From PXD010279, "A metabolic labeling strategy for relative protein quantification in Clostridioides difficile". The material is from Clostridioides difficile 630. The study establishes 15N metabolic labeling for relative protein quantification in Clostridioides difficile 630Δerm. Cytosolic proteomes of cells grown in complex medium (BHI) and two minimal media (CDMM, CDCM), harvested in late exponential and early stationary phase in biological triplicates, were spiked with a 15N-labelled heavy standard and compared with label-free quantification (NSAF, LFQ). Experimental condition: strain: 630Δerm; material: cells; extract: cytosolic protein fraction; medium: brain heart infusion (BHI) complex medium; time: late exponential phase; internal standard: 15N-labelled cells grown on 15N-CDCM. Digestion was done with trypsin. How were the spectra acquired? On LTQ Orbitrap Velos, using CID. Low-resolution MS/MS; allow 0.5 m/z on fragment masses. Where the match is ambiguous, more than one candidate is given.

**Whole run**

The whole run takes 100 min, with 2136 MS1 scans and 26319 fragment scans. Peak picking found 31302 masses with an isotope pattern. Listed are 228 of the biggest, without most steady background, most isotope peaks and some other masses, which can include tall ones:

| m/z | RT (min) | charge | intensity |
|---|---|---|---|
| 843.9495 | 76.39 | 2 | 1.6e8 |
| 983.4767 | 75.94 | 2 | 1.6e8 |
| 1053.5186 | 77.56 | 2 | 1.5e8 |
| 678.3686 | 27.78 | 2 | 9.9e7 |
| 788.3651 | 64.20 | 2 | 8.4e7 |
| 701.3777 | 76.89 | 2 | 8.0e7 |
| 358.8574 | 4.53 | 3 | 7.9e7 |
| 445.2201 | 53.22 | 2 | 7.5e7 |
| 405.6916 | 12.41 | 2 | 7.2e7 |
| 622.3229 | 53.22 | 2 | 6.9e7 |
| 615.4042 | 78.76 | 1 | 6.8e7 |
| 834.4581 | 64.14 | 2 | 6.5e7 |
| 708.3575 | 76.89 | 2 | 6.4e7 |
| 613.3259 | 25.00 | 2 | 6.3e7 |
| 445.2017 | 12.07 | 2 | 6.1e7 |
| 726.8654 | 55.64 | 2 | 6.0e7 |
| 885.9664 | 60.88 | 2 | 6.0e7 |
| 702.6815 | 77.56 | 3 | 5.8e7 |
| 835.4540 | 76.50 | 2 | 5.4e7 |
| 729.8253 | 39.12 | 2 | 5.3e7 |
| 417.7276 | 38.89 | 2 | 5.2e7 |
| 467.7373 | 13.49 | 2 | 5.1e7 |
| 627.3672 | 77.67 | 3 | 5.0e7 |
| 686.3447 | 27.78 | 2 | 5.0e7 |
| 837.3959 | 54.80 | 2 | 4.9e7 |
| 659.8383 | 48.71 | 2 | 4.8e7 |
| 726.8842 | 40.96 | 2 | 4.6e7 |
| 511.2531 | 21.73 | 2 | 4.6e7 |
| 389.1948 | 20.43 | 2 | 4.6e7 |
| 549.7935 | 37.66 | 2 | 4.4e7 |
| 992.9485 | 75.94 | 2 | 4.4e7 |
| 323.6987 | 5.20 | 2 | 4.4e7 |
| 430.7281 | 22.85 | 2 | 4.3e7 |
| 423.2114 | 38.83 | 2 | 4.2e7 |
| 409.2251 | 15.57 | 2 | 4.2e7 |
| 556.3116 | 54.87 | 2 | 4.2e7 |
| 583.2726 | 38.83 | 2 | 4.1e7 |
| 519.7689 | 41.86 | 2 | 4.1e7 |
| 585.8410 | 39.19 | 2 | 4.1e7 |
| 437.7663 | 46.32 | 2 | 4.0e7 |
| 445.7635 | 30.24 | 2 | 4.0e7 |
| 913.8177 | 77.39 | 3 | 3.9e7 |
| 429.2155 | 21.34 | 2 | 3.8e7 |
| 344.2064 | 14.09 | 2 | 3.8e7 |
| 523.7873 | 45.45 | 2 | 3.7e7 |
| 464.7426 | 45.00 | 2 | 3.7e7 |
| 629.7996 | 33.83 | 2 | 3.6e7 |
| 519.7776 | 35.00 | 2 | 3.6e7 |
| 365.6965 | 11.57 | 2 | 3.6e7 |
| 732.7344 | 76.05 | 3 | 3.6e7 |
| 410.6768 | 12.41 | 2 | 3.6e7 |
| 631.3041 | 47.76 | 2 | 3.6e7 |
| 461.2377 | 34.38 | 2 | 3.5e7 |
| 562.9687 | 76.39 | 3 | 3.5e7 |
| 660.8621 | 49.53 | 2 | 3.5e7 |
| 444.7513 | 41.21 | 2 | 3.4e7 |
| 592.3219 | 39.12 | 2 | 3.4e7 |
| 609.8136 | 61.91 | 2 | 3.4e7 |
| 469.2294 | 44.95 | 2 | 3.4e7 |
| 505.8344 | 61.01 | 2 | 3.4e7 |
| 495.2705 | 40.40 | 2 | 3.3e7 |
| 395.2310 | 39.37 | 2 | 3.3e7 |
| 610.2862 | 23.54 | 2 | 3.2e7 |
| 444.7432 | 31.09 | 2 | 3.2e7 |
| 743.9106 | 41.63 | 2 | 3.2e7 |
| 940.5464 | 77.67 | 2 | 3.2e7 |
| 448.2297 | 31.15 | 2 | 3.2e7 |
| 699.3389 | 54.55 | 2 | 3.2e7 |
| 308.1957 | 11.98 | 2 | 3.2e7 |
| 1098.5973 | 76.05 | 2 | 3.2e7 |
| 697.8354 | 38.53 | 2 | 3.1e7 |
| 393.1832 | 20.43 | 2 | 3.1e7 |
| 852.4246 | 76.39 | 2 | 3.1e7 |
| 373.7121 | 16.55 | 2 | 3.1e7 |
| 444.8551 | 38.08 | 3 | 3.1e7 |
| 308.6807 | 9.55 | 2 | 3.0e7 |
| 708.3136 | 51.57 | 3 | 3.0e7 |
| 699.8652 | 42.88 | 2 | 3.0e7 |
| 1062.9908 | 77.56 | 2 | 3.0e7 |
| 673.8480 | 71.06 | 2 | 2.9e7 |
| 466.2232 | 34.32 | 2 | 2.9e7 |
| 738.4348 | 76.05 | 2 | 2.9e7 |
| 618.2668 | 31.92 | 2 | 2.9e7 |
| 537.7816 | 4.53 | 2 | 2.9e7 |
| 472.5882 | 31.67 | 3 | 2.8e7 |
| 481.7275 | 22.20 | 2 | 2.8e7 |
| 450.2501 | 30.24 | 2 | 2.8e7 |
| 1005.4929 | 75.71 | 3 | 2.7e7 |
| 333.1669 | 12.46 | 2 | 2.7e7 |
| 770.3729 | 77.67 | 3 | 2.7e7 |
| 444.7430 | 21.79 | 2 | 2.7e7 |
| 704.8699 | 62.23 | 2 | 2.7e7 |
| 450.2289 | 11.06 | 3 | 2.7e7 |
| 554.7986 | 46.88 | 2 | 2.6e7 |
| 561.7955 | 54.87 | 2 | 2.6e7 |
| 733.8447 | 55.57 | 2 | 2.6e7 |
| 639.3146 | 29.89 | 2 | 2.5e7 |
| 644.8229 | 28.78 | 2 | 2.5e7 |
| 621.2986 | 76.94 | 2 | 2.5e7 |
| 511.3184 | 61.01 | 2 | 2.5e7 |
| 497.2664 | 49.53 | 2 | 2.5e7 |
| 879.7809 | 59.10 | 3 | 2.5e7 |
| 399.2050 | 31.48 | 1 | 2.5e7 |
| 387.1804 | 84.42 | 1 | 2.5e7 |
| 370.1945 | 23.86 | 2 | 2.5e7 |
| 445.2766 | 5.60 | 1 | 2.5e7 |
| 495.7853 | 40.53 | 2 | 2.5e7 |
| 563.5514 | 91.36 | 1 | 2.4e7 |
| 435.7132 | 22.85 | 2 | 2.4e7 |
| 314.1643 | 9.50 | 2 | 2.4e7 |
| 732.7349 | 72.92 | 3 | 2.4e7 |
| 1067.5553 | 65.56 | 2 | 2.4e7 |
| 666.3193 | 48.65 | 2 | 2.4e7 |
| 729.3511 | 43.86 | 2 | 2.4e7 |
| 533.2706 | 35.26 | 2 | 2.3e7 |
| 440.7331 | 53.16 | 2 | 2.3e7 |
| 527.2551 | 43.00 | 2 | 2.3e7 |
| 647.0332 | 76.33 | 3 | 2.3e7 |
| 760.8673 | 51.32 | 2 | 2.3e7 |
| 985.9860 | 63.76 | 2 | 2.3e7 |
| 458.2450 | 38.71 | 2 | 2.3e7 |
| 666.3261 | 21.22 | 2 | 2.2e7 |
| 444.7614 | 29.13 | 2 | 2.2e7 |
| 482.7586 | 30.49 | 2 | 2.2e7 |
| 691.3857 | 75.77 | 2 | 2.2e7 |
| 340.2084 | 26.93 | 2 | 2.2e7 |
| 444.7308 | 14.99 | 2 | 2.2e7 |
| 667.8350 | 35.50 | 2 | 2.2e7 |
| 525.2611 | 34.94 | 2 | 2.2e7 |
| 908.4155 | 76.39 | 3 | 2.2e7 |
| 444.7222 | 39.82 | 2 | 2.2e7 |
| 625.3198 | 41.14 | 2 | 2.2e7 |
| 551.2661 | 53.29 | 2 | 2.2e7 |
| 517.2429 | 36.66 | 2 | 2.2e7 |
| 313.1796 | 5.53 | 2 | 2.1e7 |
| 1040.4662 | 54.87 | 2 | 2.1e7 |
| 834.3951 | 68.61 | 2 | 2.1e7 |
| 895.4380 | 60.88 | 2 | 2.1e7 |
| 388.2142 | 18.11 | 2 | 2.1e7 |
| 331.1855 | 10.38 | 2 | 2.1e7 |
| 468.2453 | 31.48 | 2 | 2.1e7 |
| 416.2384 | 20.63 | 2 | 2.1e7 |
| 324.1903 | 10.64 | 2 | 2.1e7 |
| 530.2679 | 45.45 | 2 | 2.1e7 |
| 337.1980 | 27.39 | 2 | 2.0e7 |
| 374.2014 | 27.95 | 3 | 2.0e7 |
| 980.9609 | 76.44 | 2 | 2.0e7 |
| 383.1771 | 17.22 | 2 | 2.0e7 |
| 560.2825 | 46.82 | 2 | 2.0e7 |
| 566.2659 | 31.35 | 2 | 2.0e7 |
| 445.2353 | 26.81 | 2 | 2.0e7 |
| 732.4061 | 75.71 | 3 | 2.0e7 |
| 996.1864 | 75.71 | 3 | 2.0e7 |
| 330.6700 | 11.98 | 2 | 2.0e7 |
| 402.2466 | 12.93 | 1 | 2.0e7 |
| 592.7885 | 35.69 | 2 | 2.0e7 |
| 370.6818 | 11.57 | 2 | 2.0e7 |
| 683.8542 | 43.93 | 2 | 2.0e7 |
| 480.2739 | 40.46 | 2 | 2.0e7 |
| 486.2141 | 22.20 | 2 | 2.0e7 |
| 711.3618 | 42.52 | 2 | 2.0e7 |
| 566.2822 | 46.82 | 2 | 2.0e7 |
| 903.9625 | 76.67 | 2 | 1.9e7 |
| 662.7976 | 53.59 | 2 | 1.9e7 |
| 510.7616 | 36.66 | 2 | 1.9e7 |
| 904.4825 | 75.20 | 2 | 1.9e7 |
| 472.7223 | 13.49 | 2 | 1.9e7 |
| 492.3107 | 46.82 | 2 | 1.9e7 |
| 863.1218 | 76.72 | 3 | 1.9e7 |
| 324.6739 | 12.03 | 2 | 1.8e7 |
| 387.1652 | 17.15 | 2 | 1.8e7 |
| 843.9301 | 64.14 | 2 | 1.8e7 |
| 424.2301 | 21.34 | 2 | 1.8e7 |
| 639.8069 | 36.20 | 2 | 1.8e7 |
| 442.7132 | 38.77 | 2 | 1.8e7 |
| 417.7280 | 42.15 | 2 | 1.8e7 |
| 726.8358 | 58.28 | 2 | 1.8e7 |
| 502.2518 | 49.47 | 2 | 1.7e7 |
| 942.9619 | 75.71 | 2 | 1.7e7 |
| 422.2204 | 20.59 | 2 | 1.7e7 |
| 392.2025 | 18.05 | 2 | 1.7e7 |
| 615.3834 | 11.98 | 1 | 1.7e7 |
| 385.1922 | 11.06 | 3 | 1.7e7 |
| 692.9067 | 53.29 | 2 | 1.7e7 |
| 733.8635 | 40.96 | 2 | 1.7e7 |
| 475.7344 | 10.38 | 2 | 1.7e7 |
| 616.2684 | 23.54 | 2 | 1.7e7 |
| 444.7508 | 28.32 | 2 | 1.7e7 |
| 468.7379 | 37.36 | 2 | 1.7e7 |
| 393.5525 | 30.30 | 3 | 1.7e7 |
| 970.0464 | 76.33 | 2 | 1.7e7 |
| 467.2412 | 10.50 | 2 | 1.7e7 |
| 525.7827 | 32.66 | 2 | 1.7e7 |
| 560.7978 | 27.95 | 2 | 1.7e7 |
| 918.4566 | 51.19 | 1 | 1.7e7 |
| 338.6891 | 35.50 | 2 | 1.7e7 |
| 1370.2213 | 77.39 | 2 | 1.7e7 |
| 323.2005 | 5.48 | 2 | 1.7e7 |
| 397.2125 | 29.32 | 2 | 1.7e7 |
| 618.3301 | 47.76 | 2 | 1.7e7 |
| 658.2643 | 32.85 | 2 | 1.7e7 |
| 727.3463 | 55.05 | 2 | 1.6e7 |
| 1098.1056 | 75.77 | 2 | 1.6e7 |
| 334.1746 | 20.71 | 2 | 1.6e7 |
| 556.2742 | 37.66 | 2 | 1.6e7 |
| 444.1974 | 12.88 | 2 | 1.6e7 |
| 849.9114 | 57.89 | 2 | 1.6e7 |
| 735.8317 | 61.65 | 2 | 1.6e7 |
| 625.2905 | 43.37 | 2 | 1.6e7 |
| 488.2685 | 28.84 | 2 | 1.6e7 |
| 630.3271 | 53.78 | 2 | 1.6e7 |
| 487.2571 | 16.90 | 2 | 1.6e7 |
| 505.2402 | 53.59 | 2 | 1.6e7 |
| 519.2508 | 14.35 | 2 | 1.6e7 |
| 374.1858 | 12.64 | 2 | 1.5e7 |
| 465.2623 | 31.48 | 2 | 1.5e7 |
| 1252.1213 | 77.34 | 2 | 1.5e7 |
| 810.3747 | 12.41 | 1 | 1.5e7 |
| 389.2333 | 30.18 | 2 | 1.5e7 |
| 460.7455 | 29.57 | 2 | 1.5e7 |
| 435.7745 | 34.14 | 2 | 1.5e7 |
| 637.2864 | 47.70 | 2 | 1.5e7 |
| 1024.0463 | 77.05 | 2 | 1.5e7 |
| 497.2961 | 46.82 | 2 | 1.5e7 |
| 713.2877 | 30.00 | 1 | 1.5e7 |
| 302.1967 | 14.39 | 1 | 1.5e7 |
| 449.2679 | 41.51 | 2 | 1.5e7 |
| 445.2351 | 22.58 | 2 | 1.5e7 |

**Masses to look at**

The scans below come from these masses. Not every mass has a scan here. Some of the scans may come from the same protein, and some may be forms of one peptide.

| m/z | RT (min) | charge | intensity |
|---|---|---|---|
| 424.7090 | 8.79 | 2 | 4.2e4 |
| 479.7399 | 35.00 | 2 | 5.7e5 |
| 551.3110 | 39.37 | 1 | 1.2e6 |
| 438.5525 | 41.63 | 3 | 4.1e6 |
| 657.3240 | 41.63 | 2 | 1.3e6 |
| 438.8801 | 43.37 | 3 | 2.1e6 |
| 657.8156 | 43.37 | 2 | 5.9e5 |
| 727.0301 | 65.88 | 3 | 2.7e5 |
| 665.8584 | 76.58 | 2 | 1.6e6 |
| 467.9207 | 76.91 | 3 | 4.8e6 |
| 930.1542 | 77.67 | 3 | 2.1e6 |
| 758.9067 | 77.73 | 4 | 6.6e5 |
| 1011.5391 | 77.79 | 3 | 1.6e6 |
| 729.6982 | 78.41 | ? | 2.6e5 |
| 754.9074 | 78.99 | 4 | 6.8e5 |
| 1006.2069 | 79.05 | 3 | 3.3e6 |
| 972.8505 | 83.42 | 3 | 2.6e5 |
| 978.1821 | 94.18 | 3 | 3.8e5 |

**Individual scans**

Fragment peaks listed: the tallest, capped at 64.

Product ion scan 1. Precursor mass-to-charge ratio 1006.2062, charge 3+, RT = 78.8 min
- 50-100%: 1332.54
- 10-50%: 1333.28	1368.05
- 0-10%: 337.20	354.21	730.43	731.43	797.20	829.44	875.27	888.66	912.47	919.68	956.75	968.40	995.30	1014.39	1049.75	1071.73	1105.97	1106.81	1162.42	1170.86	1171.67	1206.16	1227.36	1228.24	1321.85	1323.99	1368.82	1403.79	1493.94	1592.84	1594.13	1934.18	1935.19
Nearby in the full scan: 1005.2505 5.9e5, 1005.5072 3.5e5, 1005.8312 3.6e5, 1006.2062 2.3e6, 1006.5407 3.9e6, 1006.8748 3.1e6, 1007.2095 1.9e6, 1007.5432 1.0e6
Annotation: y6 = 730.43; y9 = 1071.73; y11 = 1321.85; y14 = 1592.84; y17++ = 956.75; y19++ = 1049.75; y20++ = 1105.97; y21++ = 1170.86; y22++ = 1227.36; y24++ = 1332.54; y24+++ = 888.66; y25++ = 1368.05; y25+++ = 912.47; y27+++ = 968.40; b4 = 354.21; b4-NH3 = 337.20; y6 13C = 731.43
Best hit: NPAAPILEIADYGVVGDLHEIVPMLIEK
Reliability: 0.99
From: Alpha-subunit of electron transfer flavoprotein (etfA1, Q188I8)

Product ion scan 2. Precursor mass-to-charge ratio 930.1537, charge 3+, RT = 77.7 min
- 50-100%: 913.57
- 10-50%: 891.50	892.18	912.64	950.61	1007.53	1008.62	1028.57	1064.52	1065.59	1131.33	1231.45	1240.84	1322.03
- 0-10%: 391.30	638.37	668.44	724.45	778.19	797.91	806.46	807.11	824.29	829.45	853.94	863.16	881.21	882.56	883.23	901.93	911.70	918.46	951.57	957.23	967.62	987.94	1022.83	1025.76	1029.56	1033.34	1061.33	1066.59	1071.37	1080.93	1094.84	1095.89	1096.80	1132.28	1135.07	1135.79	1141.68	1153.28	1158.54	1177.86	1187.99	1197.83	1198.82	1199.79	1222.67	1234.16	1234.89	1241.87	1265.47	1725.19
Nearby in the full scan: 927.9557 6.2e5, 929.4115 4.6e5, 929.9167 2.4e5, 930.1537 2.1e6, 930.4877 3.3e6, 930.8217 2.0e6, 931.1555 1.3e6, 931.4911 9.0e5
Annotation: y3 = 391.30; y6 = 724.45; y8 = 950.61; y9 = 1007.53; y10 = 1064.52; y11 = 1177.86; y12 = 1234.89; y18++ = 881.21; y22++ = 1080.93; y23++ = 1131.33; y24++ = 1187.99; y25++ = 1231.45; b10 = 1028.57; b11 = 1141.68; b12 = 1240.84; b16++ = 778.19; b18 = 1725.19; b18++ = 863.16; b19++ = 891.50; b22++ = 1033.34; b25++ = 1199.79; b26++ = 1265.47; b27++ = 1322.03; b9-NH3 = 912.64; y8 13C = 951.57; y9 13C = 1008.62; b10 13C = 1029.56; y10 13C = 1065.59; b12 13C = 1241.87
Best hit: DLVSLTDANVIVSGGLGLGGPEGFEMLK
Reliability: 0.99
From: Alpha-subunit of electron transfer flavoprotein (etfA1, Q188I8)

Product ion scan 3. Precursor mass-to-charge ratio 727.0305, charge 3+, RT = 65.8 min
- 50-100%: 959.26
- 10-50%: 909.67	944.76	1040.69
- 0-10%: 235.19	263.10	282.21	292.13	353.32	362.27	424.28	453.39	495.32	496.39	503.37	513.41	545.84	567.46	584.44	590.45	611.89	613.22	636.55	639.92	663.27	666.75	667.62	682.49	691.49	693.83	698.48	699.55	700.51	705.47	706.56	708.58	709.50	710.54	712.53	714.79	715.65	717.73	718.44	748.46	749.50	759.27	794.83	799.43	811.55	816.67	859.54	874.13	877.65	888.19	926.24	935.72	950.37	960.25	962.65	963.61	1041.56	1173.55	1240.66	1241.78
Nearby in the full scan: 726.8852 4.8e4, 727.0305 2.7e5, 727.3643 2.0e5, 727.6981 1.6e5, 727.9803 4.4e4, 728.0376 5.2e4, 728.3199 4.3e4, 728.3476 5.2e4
Annotation: y7 = 799.43; y8 = 962.65; y15++ = 874.13; y16++ = 909.67; y17++ = 959.26; y17+++ = 639.92; y18++ = 1040.69; b2 = 263.10; a2 = 235.19; y8 13C = 963.61
Best hit: VYVADDALLEKYTTDAYTK
Reliability: 0.99
From: Alpha-subunit of electron transfer flavoprotein (etfA1, Q188I8)

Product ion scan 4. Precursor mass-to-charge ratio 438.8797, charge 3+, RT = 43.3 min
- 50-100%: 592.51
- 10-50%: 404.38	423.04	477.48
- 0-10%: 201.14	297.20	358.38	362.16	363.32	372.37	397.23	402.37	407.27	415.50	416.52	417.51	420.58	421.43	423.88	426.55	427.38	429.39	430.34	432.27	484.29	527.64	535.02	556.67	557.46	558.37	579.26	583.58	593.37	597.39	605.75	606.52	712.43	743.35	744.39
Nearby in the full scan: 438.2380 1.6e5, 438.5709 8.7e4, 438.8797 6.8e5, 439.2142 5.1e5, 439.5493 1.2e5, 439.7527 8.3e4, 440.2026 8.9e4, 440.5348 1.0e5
Annotation: y4 = 484.29; y8++ = 477.48; y9++ = 535.02; y10++ = 592.51; b3 = 362.16; b7++ = 416.52; b3 13C = 363.32
Best hit: MN[+0.9840]DIKDLSSYK
Reliability: 0.98
From: Alpha-subunit of electron transfer flavoprotein (etfA1, Q188I8)

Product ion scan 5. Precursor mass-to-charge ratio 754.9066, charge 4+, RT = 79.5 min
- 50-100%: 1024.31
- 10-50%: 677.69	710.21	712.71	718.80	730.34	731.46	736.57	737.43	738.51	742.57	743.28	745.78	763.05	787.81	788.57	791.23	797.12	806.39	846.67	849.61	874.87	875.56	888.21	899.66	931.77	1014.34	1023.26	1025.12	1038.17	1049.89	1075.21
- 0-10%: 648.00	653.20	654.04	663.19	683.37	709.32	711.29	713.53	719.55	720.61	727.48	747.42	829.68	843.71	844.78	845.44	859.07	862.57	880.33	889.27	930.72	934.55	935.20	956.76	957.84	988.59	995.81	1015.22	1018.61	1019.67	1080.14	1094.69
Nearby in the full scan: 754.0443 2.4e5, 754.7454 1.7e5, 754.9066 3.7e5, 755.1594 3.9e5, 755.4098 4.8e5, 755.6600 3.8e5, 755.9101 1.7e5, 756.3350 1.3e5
Same neutral mass as scan 1, at another charge. Recurring here: that scan's y6, y17++ and y19++.
Annotation: y6 = 730.34; y7 = 829.68; y14++ = 797.12; y15++ = 846.67; y17++ = 956.76; y18++ = 1014.34; y19++ = 1049.89; b8 = 806.39; b20++ = 1038.17; b21++ = 1094.69
Best hit: NPAAPILEIADYGVVGDLHEIVPMLIEK
Reliability: 0.99
From: Alpha-subunit of electron transfer flavoprotein (etfA1, Q188I8)

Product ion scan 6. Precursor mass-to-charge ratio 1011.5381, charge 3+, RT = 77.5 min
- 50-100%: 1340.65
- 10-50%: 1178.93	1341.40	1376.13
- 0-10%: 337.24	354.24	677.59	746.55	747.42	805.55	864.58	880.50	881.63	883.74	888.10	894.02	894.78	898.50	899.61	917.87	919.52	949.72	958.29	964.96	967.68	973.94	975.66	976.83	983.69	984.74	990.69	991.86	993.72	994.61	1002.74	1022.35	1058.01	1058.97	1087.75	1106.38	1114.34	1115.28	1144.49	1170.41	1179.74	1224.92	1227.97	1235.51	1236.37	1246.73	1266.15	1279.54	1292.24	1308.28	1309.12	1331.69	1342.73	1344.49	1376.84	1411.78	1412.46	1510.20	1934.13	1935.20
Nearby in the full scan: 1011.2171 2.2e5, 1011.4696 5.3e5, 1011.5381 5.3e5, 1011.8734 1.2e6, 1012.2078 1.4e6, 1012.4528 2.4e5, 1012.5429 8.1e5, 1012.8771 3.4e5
Compared with scan 1, the neutral mass is about 16.00 Da heavier. The peaks in common include scan 1's b4. Moved by the same mass, divided by the ion's charge: scan 1's y6 to 746.55, y19++ to 1058.01, y20++ to 1114.34, y21++ to 1178.93, y22++ to 1235.51.
Annotation: y6 = 746.55; y19++ = 1058.01; y20++ = 1114.34; y21++ = 1178.93; y22++ = 1235.51; y24++ = 1340.65; y24+++ = 894.02; y25++ = 1376.13; b4 = 354.24; b10 = 990.69; b24++ = 1266.15; b4-NH3 = 337.24; b10 13C = 991.86
Best hit: NPAAPILEIADYGVVGDLHEIVPM[+15.9949]LIEK
Reliability: 0.99
From: Alpha-subunit of electron transfer flavoprotein (etfA1, Q188I8)

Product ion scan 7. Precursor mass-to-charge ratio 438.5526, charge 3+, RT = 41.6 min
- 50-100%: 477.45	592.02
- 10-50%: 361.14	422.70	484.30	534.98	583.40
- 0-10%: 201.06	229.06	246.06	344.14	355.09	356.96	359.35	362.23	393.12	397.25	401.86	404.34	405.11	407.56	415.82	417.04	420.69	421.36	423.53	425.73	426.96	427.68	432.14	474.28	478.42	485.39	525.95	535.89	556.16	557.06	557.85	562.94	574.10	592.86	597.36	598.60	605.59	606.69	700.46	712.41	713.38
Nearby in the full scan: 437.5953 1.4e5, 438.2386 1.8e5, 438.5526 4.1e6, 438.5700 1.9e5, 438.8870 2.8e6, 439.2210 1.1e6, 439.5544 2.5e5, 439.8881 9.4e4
Compared with scan 4, the neutral mass is about 0.98 Da lighter. Shared peaks include that scan's y4, y8++, y9++ and y10++.
Annotation: y3 = 397.25; y4 = 484.30; y5 = 597.36; y6 = 712.41; y7++ = 420.69; y8++ = 477.45; y9++ = 534.98; y10++ = 592.02; b2 = 246.06; b3 = 361.14; b7++ = 415.82; b2-NH3 = 229.06; b3-NH3 = 344.14; b3 13C = 362.23; y4 13C = 485.39; y6 13C = 713.38
Best hit: MNDIKDLSSYK
Reliability: 0.99
From: Alpha-subunit of electron transfer flavoprotein (etfA1, Q188I8)

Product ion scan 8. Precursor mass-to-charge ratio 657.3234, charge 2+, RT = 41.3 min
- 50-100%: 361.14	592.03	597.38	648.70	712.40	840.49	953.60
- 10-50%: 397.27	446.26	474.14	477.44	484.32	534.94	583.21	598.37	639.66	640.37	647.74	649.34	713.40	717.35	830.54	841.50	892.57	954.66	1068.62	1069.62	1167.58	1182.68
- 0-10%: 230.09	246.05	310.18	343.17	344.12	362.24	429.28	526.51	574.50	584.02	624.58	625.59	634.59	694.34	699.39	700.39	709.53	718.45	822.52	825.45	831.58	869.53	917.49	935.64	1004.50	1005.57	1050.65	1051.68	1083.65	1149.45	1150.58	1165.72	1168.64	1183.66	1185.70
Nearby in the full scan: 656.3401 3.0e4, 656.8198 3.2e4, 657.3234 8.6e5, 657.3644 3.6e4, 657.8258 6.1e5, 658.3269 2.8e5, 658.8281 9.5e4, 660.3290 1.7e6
Same neutral mass as scan 7, at another charge and at about the same time. The peaks in common include scan 7's b3, y3, y4, y5, y6, y8++, y9++ and y10++.
Annotation: y2 = 310.18; y3 = 397.27; y4 = 484.32; y5 = 597.38; y6 = 712.40; y7 = 840.49; y8 = 953.60; y8++ = 477.44; y9 = 1068.62; y9++ = 534.94; y10 = 1182.68; y10++ = 592.03; b2 = 246.05; b3 = 361.14; b4 = 474.14; b6 = 717.35; b7 = 830.54; b8 = 917.49; b9 = 1004.50; b10 = 1167.58; y6-H2O = 694.34; y7-H2O = 822.52; y8-H2O = 935.64; y9-H2O = 1050.65; b3-H2O = 343.17; b3-NH3 = 344.12; b6-H2O = 699.39; a4 = 446.26; prec-H2O++ = 648.70; b3 13C = 362.24; y5 13C = 598.37; y6 13C = 713.40; b6 13C = 718.45; b7 13C = 831.58; y7 13C = 841.50; y8 13C = 954.66; b9 13C = 1005.57; y9-H2O 13C = 1051.68; y9 13C = 1069.62; b10 13C = 1168.64; y10 13C = 1183.66
Best hit: MNDIKDLSSYK
Reliability: 0.99
From: Alpha-subunit of electron transfer flavoprotein (etfA1, Q188I8)

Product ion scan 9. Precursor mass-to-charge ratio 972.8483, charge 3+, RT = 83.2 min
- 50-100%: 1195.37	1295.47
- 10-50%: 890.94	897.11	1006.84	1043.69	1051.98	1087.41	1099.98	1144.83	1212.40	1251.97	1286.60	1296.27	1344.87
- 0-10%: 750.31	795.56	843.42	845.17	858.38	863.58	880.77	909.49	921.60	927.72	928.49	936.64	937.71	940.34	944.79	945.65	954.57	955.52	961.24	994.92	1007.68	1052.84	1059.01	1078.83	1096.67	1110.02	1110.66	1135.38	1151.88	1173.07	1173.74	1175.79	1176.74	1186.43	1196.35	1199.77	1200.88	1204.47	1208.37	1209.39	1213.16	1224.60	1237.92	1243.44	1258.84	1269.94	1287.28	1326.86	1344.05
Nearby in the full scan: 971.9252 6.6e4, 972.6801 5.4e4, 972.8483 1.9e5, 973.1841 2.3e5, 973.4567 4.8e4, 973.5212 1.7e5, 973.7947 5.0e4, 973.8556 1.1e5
Against scan 2, this peptide measures about 128.08 Da heavier. Shifted by that mass, divided by the ion's charge: that scan's y22++ to 1144.83 (y23++ here), y23++ to 1195.37 (y24++ here), y24++ to 1251.97 (y25++ here), y25++ to 1295.47 (y26++ here).
Annotation: y21++ = 1051.98; y22++ = 1087.41; y23++ = 1144.83; y24++ = 1195.37; y25++ = 1251.97; y26++ = 1295.47; y27++ = 1344.87; y27+++ = 897.11
Best hit: DLVSLTDANVIVSGGLGLGGPEGFEMLKK
Reliability: 0.90
From: Alpha-subunit of electron transfer flavoprotein (etfA1, Q188I8)

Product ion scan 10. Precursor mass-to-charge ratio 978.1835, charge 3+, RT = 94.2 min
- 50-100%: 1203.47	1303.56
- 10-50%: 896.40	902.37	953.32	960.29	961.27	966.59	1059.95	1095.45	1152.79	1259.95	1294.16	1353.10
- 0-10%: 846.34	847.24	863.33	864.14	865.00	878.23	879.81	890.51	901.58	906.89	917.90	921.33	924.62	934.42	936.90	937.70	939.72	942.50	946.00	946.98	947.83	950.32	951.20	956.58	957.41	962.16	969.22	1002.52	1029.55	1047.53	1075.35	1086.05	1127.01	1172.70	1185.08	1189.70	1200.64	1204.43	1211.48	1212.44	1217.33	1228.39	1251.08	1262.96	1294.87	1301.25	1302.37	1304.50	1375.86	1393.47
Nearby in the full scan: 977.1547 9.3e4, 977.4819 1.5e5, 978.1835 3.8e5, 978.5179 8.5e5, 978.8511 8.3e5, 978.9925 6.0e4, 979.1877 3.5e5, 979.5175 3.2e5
Compared with scan 9, the neutral mass is about 16.01 Da heavier. Shifted by that mass, divided by the ion's charge: scan 9's y21++ to 1059.95, y22++ to 1095.45, y23++ to 1152.79, y24++ to 1203.47, y25++ to 1259.95.
Annotation: y19++ = 953.32; y21++ = 1059.95; y22++ = 1095.45; y23++ = 1152.79; y24++ = 1203.47; y25++ = 1259.95; y26++ = 1303.56; y27++ = 1353.10; y27+++ = 902.37; y26-H2O++ = 1294.16; b18++ or y26-H2O+++ = 863.33; y18++ or y27-H2O+++ = 896.40
Best hit: DLVSLTDANVIVSGGLGLGGPEGFEM[+15.9949]LKK
Reliability: 0.90
From: Alpha-subunit of electron transfer flavoprotein (etfA1, Q188I8)

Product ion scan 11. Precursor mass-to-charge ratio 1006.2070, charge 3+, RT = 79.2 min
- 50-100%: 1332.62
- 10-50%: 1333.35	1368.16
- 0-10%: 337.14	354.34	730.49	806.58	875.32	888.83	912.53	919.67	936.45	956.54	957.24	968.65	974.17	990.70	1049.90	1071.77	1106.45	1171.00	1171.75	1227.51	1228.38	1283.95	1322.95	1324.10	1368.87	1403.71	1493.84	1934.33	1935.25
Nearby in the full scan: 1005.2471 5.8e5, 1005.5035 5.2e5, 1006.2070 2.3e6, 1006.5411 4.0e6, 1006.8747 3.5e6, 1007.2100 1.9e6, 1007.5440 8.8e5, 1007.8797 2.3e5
Same neutral mass as scan 5, at another charge and at about the same time. Shared peaks include that scan's b8, y6 and y19++.
Annotation: y6 = 730.49; y9 = 1071.77; y19++ = 1049.90; y20++ = 1106.45; y21++ = 1171.00; y22++ = 1227.51; y24++ = 1332.62; y24+++ = 888.83; y25++ = 1368.16; y25+++ = 912.53; y26++ = 1403.71; y27+++ = 968.65; b4 = 354.34; b8 = 806.58; b9 = 919.67; b10 = 990.70
Best hit: NPAAPILEIADYGVVGDLHEIVPMLIEK
Reliability: 0.99
From: Alpha-subunit of electron transfer flavoprotein (etfA1, Q188I8)

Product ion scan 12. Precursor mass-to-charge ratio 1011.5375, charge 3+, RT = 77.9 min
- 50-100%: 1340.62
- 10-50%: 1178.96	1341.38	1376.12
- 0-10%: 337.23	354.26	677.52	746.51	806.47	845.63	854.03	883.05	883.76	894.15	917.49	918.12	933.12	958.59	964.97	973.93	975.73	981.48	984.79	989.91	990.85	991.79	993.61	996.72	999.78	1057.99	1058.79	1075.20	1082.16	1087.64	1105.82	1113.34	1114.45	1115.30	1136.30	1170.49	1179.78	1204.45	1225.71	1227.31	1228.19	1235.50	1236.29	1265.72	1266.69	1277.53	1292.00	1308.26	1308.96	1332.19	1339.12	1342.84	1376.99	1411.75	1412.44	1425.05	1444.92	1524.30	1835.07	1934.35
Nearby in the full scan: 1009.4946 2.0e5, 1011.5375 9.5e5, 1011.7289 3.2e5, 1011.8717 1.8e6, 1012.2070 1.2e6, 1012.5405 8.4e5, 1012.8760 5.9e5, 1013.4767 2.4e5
The same precursor as scan 6 and at about the same time. The peaks in common include that scan's y6, y19++, y20++, y21++, y22++, y24++, y24+++ and y25++.
Annotation: y6 = 746.51; y19++ = 1057.99; y20++ = 1114.45; y21++ = 1178.96; y22++ = 1235.50; y24++ = 1340.62; y24+++ = 894.15; y25++ = 1376.12; y26++ = 1411.75; b4 = 354.26; b4-NH3 = 337.23; b19++ or y27+++ = 973.93
Best hit: NPAAPILEIADYGVVGDLHEIVPM[+15.9949]LIEK
Reliability: 0.99
From: Alpha-subunit of electron transfer flavoprotein (etfA1, Q188I8)

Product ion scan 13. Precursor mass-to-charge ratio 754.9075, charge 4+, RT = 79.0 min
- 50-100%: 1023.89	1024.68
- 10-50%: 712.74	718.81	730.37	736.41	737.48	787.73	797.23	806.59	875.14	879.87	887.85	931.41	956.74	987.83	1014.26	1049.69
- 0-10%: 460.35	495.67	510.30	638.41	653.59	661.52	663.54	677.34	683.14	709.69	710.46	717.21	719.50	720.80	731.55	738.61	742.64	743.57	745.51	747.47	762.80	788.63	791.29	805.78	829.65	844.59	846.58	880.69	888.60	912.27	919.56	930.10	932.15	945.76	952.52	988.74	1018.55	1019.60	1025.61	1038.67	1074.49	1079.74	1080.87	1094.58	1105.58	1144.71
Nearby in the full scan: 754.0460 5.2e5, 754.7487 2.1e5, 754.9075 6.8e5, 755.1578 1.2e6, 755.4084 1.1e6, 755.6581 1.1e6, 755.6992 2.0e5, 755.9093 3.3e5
Same neutral mass as scan 11, in a different charge state and at about the same time. The peaks in common include scan 11's b8, b9, y6 and y19++.
Annotation: y6 = 730.37; y7 = 829.65; y12++ = 718.81; y14++ = 797.23; y15++ = 846.58; y16++ = 875.14; y17++ = 956.74; y18++ = 1014.26; y19++ = 1049.69; b7 = 677.34; b8 = 806.59; b9 = 919.56; b11 = 1105.58; b14++ = 712.74; b15++ = 762.80; b21++ = 1094.58
Best hit: NPAAPILEIADYGVVGDLHEIVPMLIEK
Reliability: 0.99
From: Alpha-subunit of electron transfer flavoprotein (etfA1, Q188I8)

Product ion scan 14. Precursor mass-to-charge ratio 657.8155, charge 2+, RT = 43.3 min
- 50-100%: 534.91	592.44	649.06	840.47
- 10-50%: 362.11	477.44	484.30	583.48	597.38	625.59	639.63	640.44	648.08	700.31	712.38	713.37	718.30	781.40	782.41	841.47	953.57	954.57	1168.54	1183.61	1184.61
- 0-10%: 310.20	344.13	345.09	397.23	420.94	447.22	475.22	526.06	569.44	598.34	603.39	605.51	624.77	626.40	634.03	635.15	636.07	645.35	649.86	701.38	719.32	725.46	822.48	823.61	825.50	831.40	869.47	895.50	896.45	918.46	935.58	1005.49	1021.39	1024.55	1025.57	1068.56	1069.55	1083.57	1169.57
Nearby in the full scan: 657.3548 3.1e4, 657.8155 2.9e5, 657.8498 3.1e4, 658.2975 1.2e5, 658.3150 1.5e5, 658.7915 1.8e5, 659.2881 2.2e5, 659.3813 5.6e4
Same neutral mass as scan 4, at another charge and at about the same time. The peaks in common include scan 4's b3, y4, y8++, y9++ and y10++.
Annotation: y2 = 310.20; y3 = 397.23; y4 = 484.30; y5 = 597.38; y6 = 712.38; y7 = 840.47; y7++ = 420.94; y8 = 953.57; y8++ = 477.44; y9 = 1068.56; y9++ = 534.91; y10 = 1183.61; y10++ = 592.44; b3 = 362.11; b4 = 475.22; b5 = 603.39; b6 = 718.30; b7 = 831.40; b8 = 918.46; b9 = 1005.49; b10 = 1168.54; y7-H2O = 822.48; y8-H2O = 935.58; y10-H2O++ = 583.48; b3-H2O = 344.13; b3-NH3 = 345.09; b6-H2O = 700.31; a4 = 447.22; prec-H2O++ = 649.06; y5 13C = 598.34; y6 13C = 713.37; b6 13C = 719.32; y7 13C = 841.47; y8 13C = 954.57; y9 13C = 1069.55; b10 13C = 1169.57; y10 13C = 1184.61
Best hit: MN[+0.9840]DIKDLSSYK
Reliability: 0.98
From: Alpha-subunit of electron transfer flavoprotein (etfA1, Q188I8)

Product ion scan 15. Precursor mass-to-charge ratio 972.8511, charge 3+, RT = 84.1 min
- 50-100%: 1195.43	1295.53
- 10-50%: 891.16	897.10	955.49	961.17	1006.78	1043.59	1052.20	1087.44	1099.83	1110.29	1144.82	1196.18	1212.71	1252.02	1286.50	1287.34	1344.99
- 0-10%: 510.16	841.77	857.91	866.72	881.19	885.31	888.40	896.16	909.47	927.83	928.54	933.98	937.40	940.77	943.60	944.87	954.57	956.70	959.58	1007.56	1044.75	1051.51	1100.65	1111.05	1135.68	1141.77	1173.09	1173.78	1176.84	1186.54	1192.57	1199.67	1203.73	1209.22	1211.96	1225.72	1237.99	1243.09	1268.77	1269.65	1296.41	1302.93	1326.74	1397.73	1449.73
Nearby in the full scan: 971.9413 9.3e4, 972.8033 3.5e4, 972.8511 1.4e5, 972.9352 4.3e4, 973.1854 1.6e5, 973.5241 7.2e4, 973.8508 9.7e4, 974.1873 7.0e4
The same precursor as scan 9. Shared peaks include that scan's y21++, y22++, y23++, y24++, y25++, y26++, y27++ and y27+++.
Annotation: y11 = 1192.57; y18++ = 888.40; y21++ = 1051.51; y22++ = 1087.44; y23++ = 1144.82; y24++ = 1195.43; y25++ = 1252.02; y26++ = 1295.53; y27++ = 1344.99; y27+++ = 897.10; b11 = 1141.77; b25++ = 1199.67; a12 = 1212.71
Best hit: DLVSLTDANVIVSGGLGLGGPEGFEMLKK
Reliability: 0.90
From: Alpha-subunit of electron transfer flavoprotein (etfA1, Q188I8)

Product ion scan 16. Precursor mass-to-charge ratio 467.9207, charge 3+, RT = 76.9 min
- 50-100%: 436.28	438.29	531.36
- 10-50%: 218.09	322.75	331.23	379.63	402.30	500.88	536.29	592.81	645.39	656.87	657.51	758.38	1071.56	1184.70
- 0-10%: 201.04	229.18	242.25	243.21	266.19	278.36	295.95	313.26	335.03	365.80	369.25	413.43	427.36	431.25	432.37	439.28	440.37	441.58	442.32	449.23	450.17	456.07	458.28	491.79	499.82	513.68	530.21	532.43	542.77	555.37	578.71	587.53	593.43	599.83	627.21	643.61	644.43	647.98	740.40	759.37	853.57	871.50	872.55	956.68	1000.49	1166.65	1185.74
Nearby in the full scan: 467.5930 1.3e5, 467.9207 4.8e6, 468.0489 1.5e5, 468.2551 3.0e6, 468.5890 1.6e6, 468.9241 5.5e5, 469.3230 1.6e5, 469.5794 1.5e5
Annotation: y2 = 218.09; y3 = 331.23; y4 = 402.30; y5 = 531.36; y6 = 644.43; y6++ = 322.75; y11++ = 587.53; b2 = 229.18; b5 = 530.21; b7 = 758.38; b8 = 871.50; b8++ = 436.28; b9 = 1000.49; b9++ = 500.88; b10 = 1071.56; b10++ = 536.29; b11 = 1184.70; b11++ = 592.81; b12++ = 656.87; y3-H2O = 313.26; b8-H2O++ = 427.36; b9-H2O++ = 491.79; b11-H2O = 1166.65; b12-H2O++ = 647.98; b7++ or y7++ = 379.63; y5 13C = 532.43; b7 13C = 759.37; b11 13C = 1185.74
Best hit: LDSVDDLLEAIKA
Reliability: 0.99
From: Alpha-subunit of electron transfer flavoprotein (etfA1, Q188I8)

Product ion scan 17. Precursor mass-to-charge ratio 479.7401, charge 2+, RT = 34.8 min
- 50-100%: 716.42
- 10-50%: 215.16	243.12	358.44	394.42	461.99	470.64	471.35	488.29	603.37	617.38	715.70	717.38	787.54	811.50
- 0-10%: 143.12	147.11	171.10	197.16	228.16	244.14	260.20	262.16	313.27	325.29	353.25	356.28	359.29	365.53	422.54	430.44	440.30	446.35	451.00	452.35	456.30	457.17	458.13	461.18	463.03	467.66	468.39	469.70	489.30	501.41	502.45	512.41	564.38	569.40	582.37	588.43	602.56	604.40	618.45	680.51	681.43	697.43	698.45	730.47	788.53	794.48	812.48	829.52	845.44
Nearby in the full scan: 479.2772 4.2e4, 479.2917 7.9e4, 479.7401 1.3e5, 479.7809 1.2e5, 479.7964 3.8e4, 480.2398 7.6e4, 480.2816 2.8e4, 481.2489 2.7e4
Annotation: y2 = 262.16; y4 = 488.29; y5 = 603.37; y6 = 716.42; y7 = 845.44; b2 = 243.12; b3 = 356.28; b4 = 471.35; b6 = 697.43; b7 = 812.48; b7-H2O = 794.48; a2 = 215.16; prec-H2O++ = 470.64; y4 13C = 489.30; y5 13C = 604.40; y6 13C = 717.38
Best hit: LEIDPEDK
Reliability: 0.99
From: Alpha-subunit of electron transfer flavoprotein (etfA1, Q188I8)

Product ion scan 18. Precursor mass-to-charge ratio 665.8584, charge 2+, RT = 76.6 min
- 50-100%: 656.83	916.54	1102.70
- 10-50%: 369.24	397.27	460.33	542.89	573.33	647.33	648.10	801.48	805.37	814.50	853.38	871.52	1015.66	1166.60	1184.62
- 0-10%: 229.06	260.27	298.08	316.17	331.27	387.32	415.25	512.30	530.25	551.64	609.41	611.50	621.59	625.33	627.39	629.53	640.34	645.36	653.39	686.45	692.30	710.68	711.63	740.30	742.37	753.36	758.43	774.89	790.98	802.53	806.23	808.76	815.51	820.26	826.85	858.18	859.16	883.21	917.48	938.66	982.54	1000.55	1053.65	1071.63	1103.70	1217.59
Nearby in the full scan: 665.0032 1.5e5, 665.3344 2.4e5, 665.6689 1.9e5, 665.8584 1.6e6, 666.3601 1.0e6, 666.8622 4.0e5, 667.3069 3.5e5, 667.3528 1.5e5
Against scan 16, the neutral mass is about 71.04 Da lighter. The peaks in common include scan 16's b2, b5, b7, b8, b9, b10 and b11. Moved by the same mass: scan 16's y3 to 260.27 (y2 here), y4 to 331.27 (y3 here), y5 to 460.33 (y4 here), y6 to 573.33 (y5 here).
Annotation: y2 = 260.27; y3 = 331.27; y4 = 460.33; y5 = 573.33; y6 = 686.45; y7 = 801.48; y8 = 916.54; y9 = 1015.66; y10 = 1102.70; y11 = 1217.59; y11++ = 609.41; b2 = 229.06; b3 = 316.17; b4 = 415.25; b5 = 530.25; b6 = 645.36; b7 = 758.43; b8 = 871.52; b9 = 1000.55; b10 = 1071.63; b11 = 1184.62; y10-H2O++ = 542.89; b3-H2O = 298.08; b4-H2O = 397.27; b5-H2O = 512.30; b6-H2O = 627.39; b7-H2O = 740.30; b8-H2O = 853.38; b9-H2O = 982.54; b10-H2O = 1053.65; b11-H2O = 1166.60; a4 = 387.32; prec-H2O++ = 656.83; y7 13C = 802.53; y8 13C = 917.48; y10 13C = 1103.70
Best hit: LDSVDDLLEAIK
Reliability: 0.99
From: Alpha-subunit of electron transfer flavoprotein (etfA1, Q188I8)

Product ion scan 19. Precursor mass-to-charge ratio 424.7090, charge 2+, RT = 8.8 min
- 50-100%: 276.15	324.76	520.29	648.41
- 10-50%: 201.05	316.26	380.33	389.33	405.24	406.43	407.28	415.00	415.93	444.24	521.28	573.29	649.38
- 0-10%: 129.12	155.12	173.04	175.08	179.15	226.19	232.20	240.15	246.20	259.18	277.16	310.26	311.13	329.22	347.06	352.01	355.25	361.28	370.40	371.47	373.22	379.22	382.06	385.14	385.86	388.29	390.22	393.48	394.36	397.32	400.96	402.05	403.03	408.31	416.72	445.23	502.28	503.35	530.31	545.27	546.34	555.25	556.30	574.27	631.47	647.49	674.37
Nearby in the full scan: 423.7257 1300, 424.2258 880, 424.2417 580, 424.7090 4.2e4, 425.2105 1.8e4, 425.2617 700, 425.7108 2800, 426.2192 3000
Annotation: y1 = 175.08; y2 = 276.15; y3 = 405.24; y4 = 520.29; y5 = 648.41; y5++ = 324.76; y6++ = 389.33; b2 = 201.05; b3 = 329.22; b4 = 444.24; b5 = 573.29; b6 = 674.37; y3-NH3 = 388.29; y6-H2O++ = 380.33; b5-H2O = 555.25; a2 = 173.04; prec-H2O++ = 415.93; b4 13C = 445.23; y4 13C = 521.28; b5 13C = 574.27; y5 13C = 649.38
Best hit: AEKDETR
Reliability: 0.99
From: Alpha-subunit of electron transfer flavoprotein (etfA1, Q188I8)

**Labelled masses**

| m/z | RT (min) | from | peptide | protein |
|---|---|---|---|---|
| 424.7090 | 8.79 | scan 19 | AEKDETR | etfA1 |
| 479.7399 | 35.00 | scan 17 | LEIDPEDK | etfA1 |
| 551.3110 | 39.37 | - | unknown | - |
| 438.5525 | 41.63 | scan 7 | MNDIKDLSSYK | etfA1 |
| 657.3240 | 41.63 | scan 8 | MNDIKDLSSYK | etfA1 |
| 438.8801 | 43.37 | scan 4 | MN[+0.9840]DIKDLSSYK | etfA1 |
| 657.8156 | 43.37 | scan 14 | MN[+0.9840]DIKDLSSYK | etfA1 |
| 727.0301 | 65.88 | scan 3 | VYVADDALLEKYTTDAYTK | etfA1 |
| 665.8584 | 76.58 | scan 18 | LDSVDDLLEAIK | etfA1 |
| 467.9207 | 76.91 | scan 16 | LDSVDDLLEAIKA | etfA1 |
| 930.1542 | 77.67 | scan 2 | DLVSLTDANVIVSGGLGLGGPEGFEMLK | etfA1 |
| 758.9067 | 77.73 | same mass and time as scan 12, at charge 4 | NPAAPILEIADYGVVGDLHEIVPM[+15.9949]LIEK | etfA1 |
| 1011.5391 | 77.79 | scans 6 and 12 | NPAAPILEIADYGVVGDLHEIVPM[+15.9949]LIEK | etfA1 |
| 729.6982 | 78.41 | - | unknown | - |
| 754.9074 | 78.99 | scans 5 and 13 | NPAAPILEIADYGVVGDLHEIVPMLIEK | etfA1 |
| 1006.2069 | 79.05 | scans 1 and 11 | NPAAPILEIADYGVVGDLHEIVPMLIEK | etfA1 |
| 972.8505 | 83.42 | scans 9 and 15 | DLVSLTDANVIVSGGLGLGGPEGFEMLKK | etfA1 |
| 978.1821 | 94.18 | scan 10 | DLVSLTDANVIVSGGLGLGGPEGFEM[+15.9949]LKK | etfA1 |

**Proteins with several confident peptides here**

- Scans 1, 2, 3, 4, 5, 6, 7, 8, 9, 10, 11, 12, 13, 14, 15, 16, 17, 18 and 19: 9 peptides of Alpha-subunit of electron transfer flavoprotein (etfA1, Q188I8). These scans cover residues 1-11, 70-88, 132-139, 176-182, 211-239 and 305-345 of its 345 residues.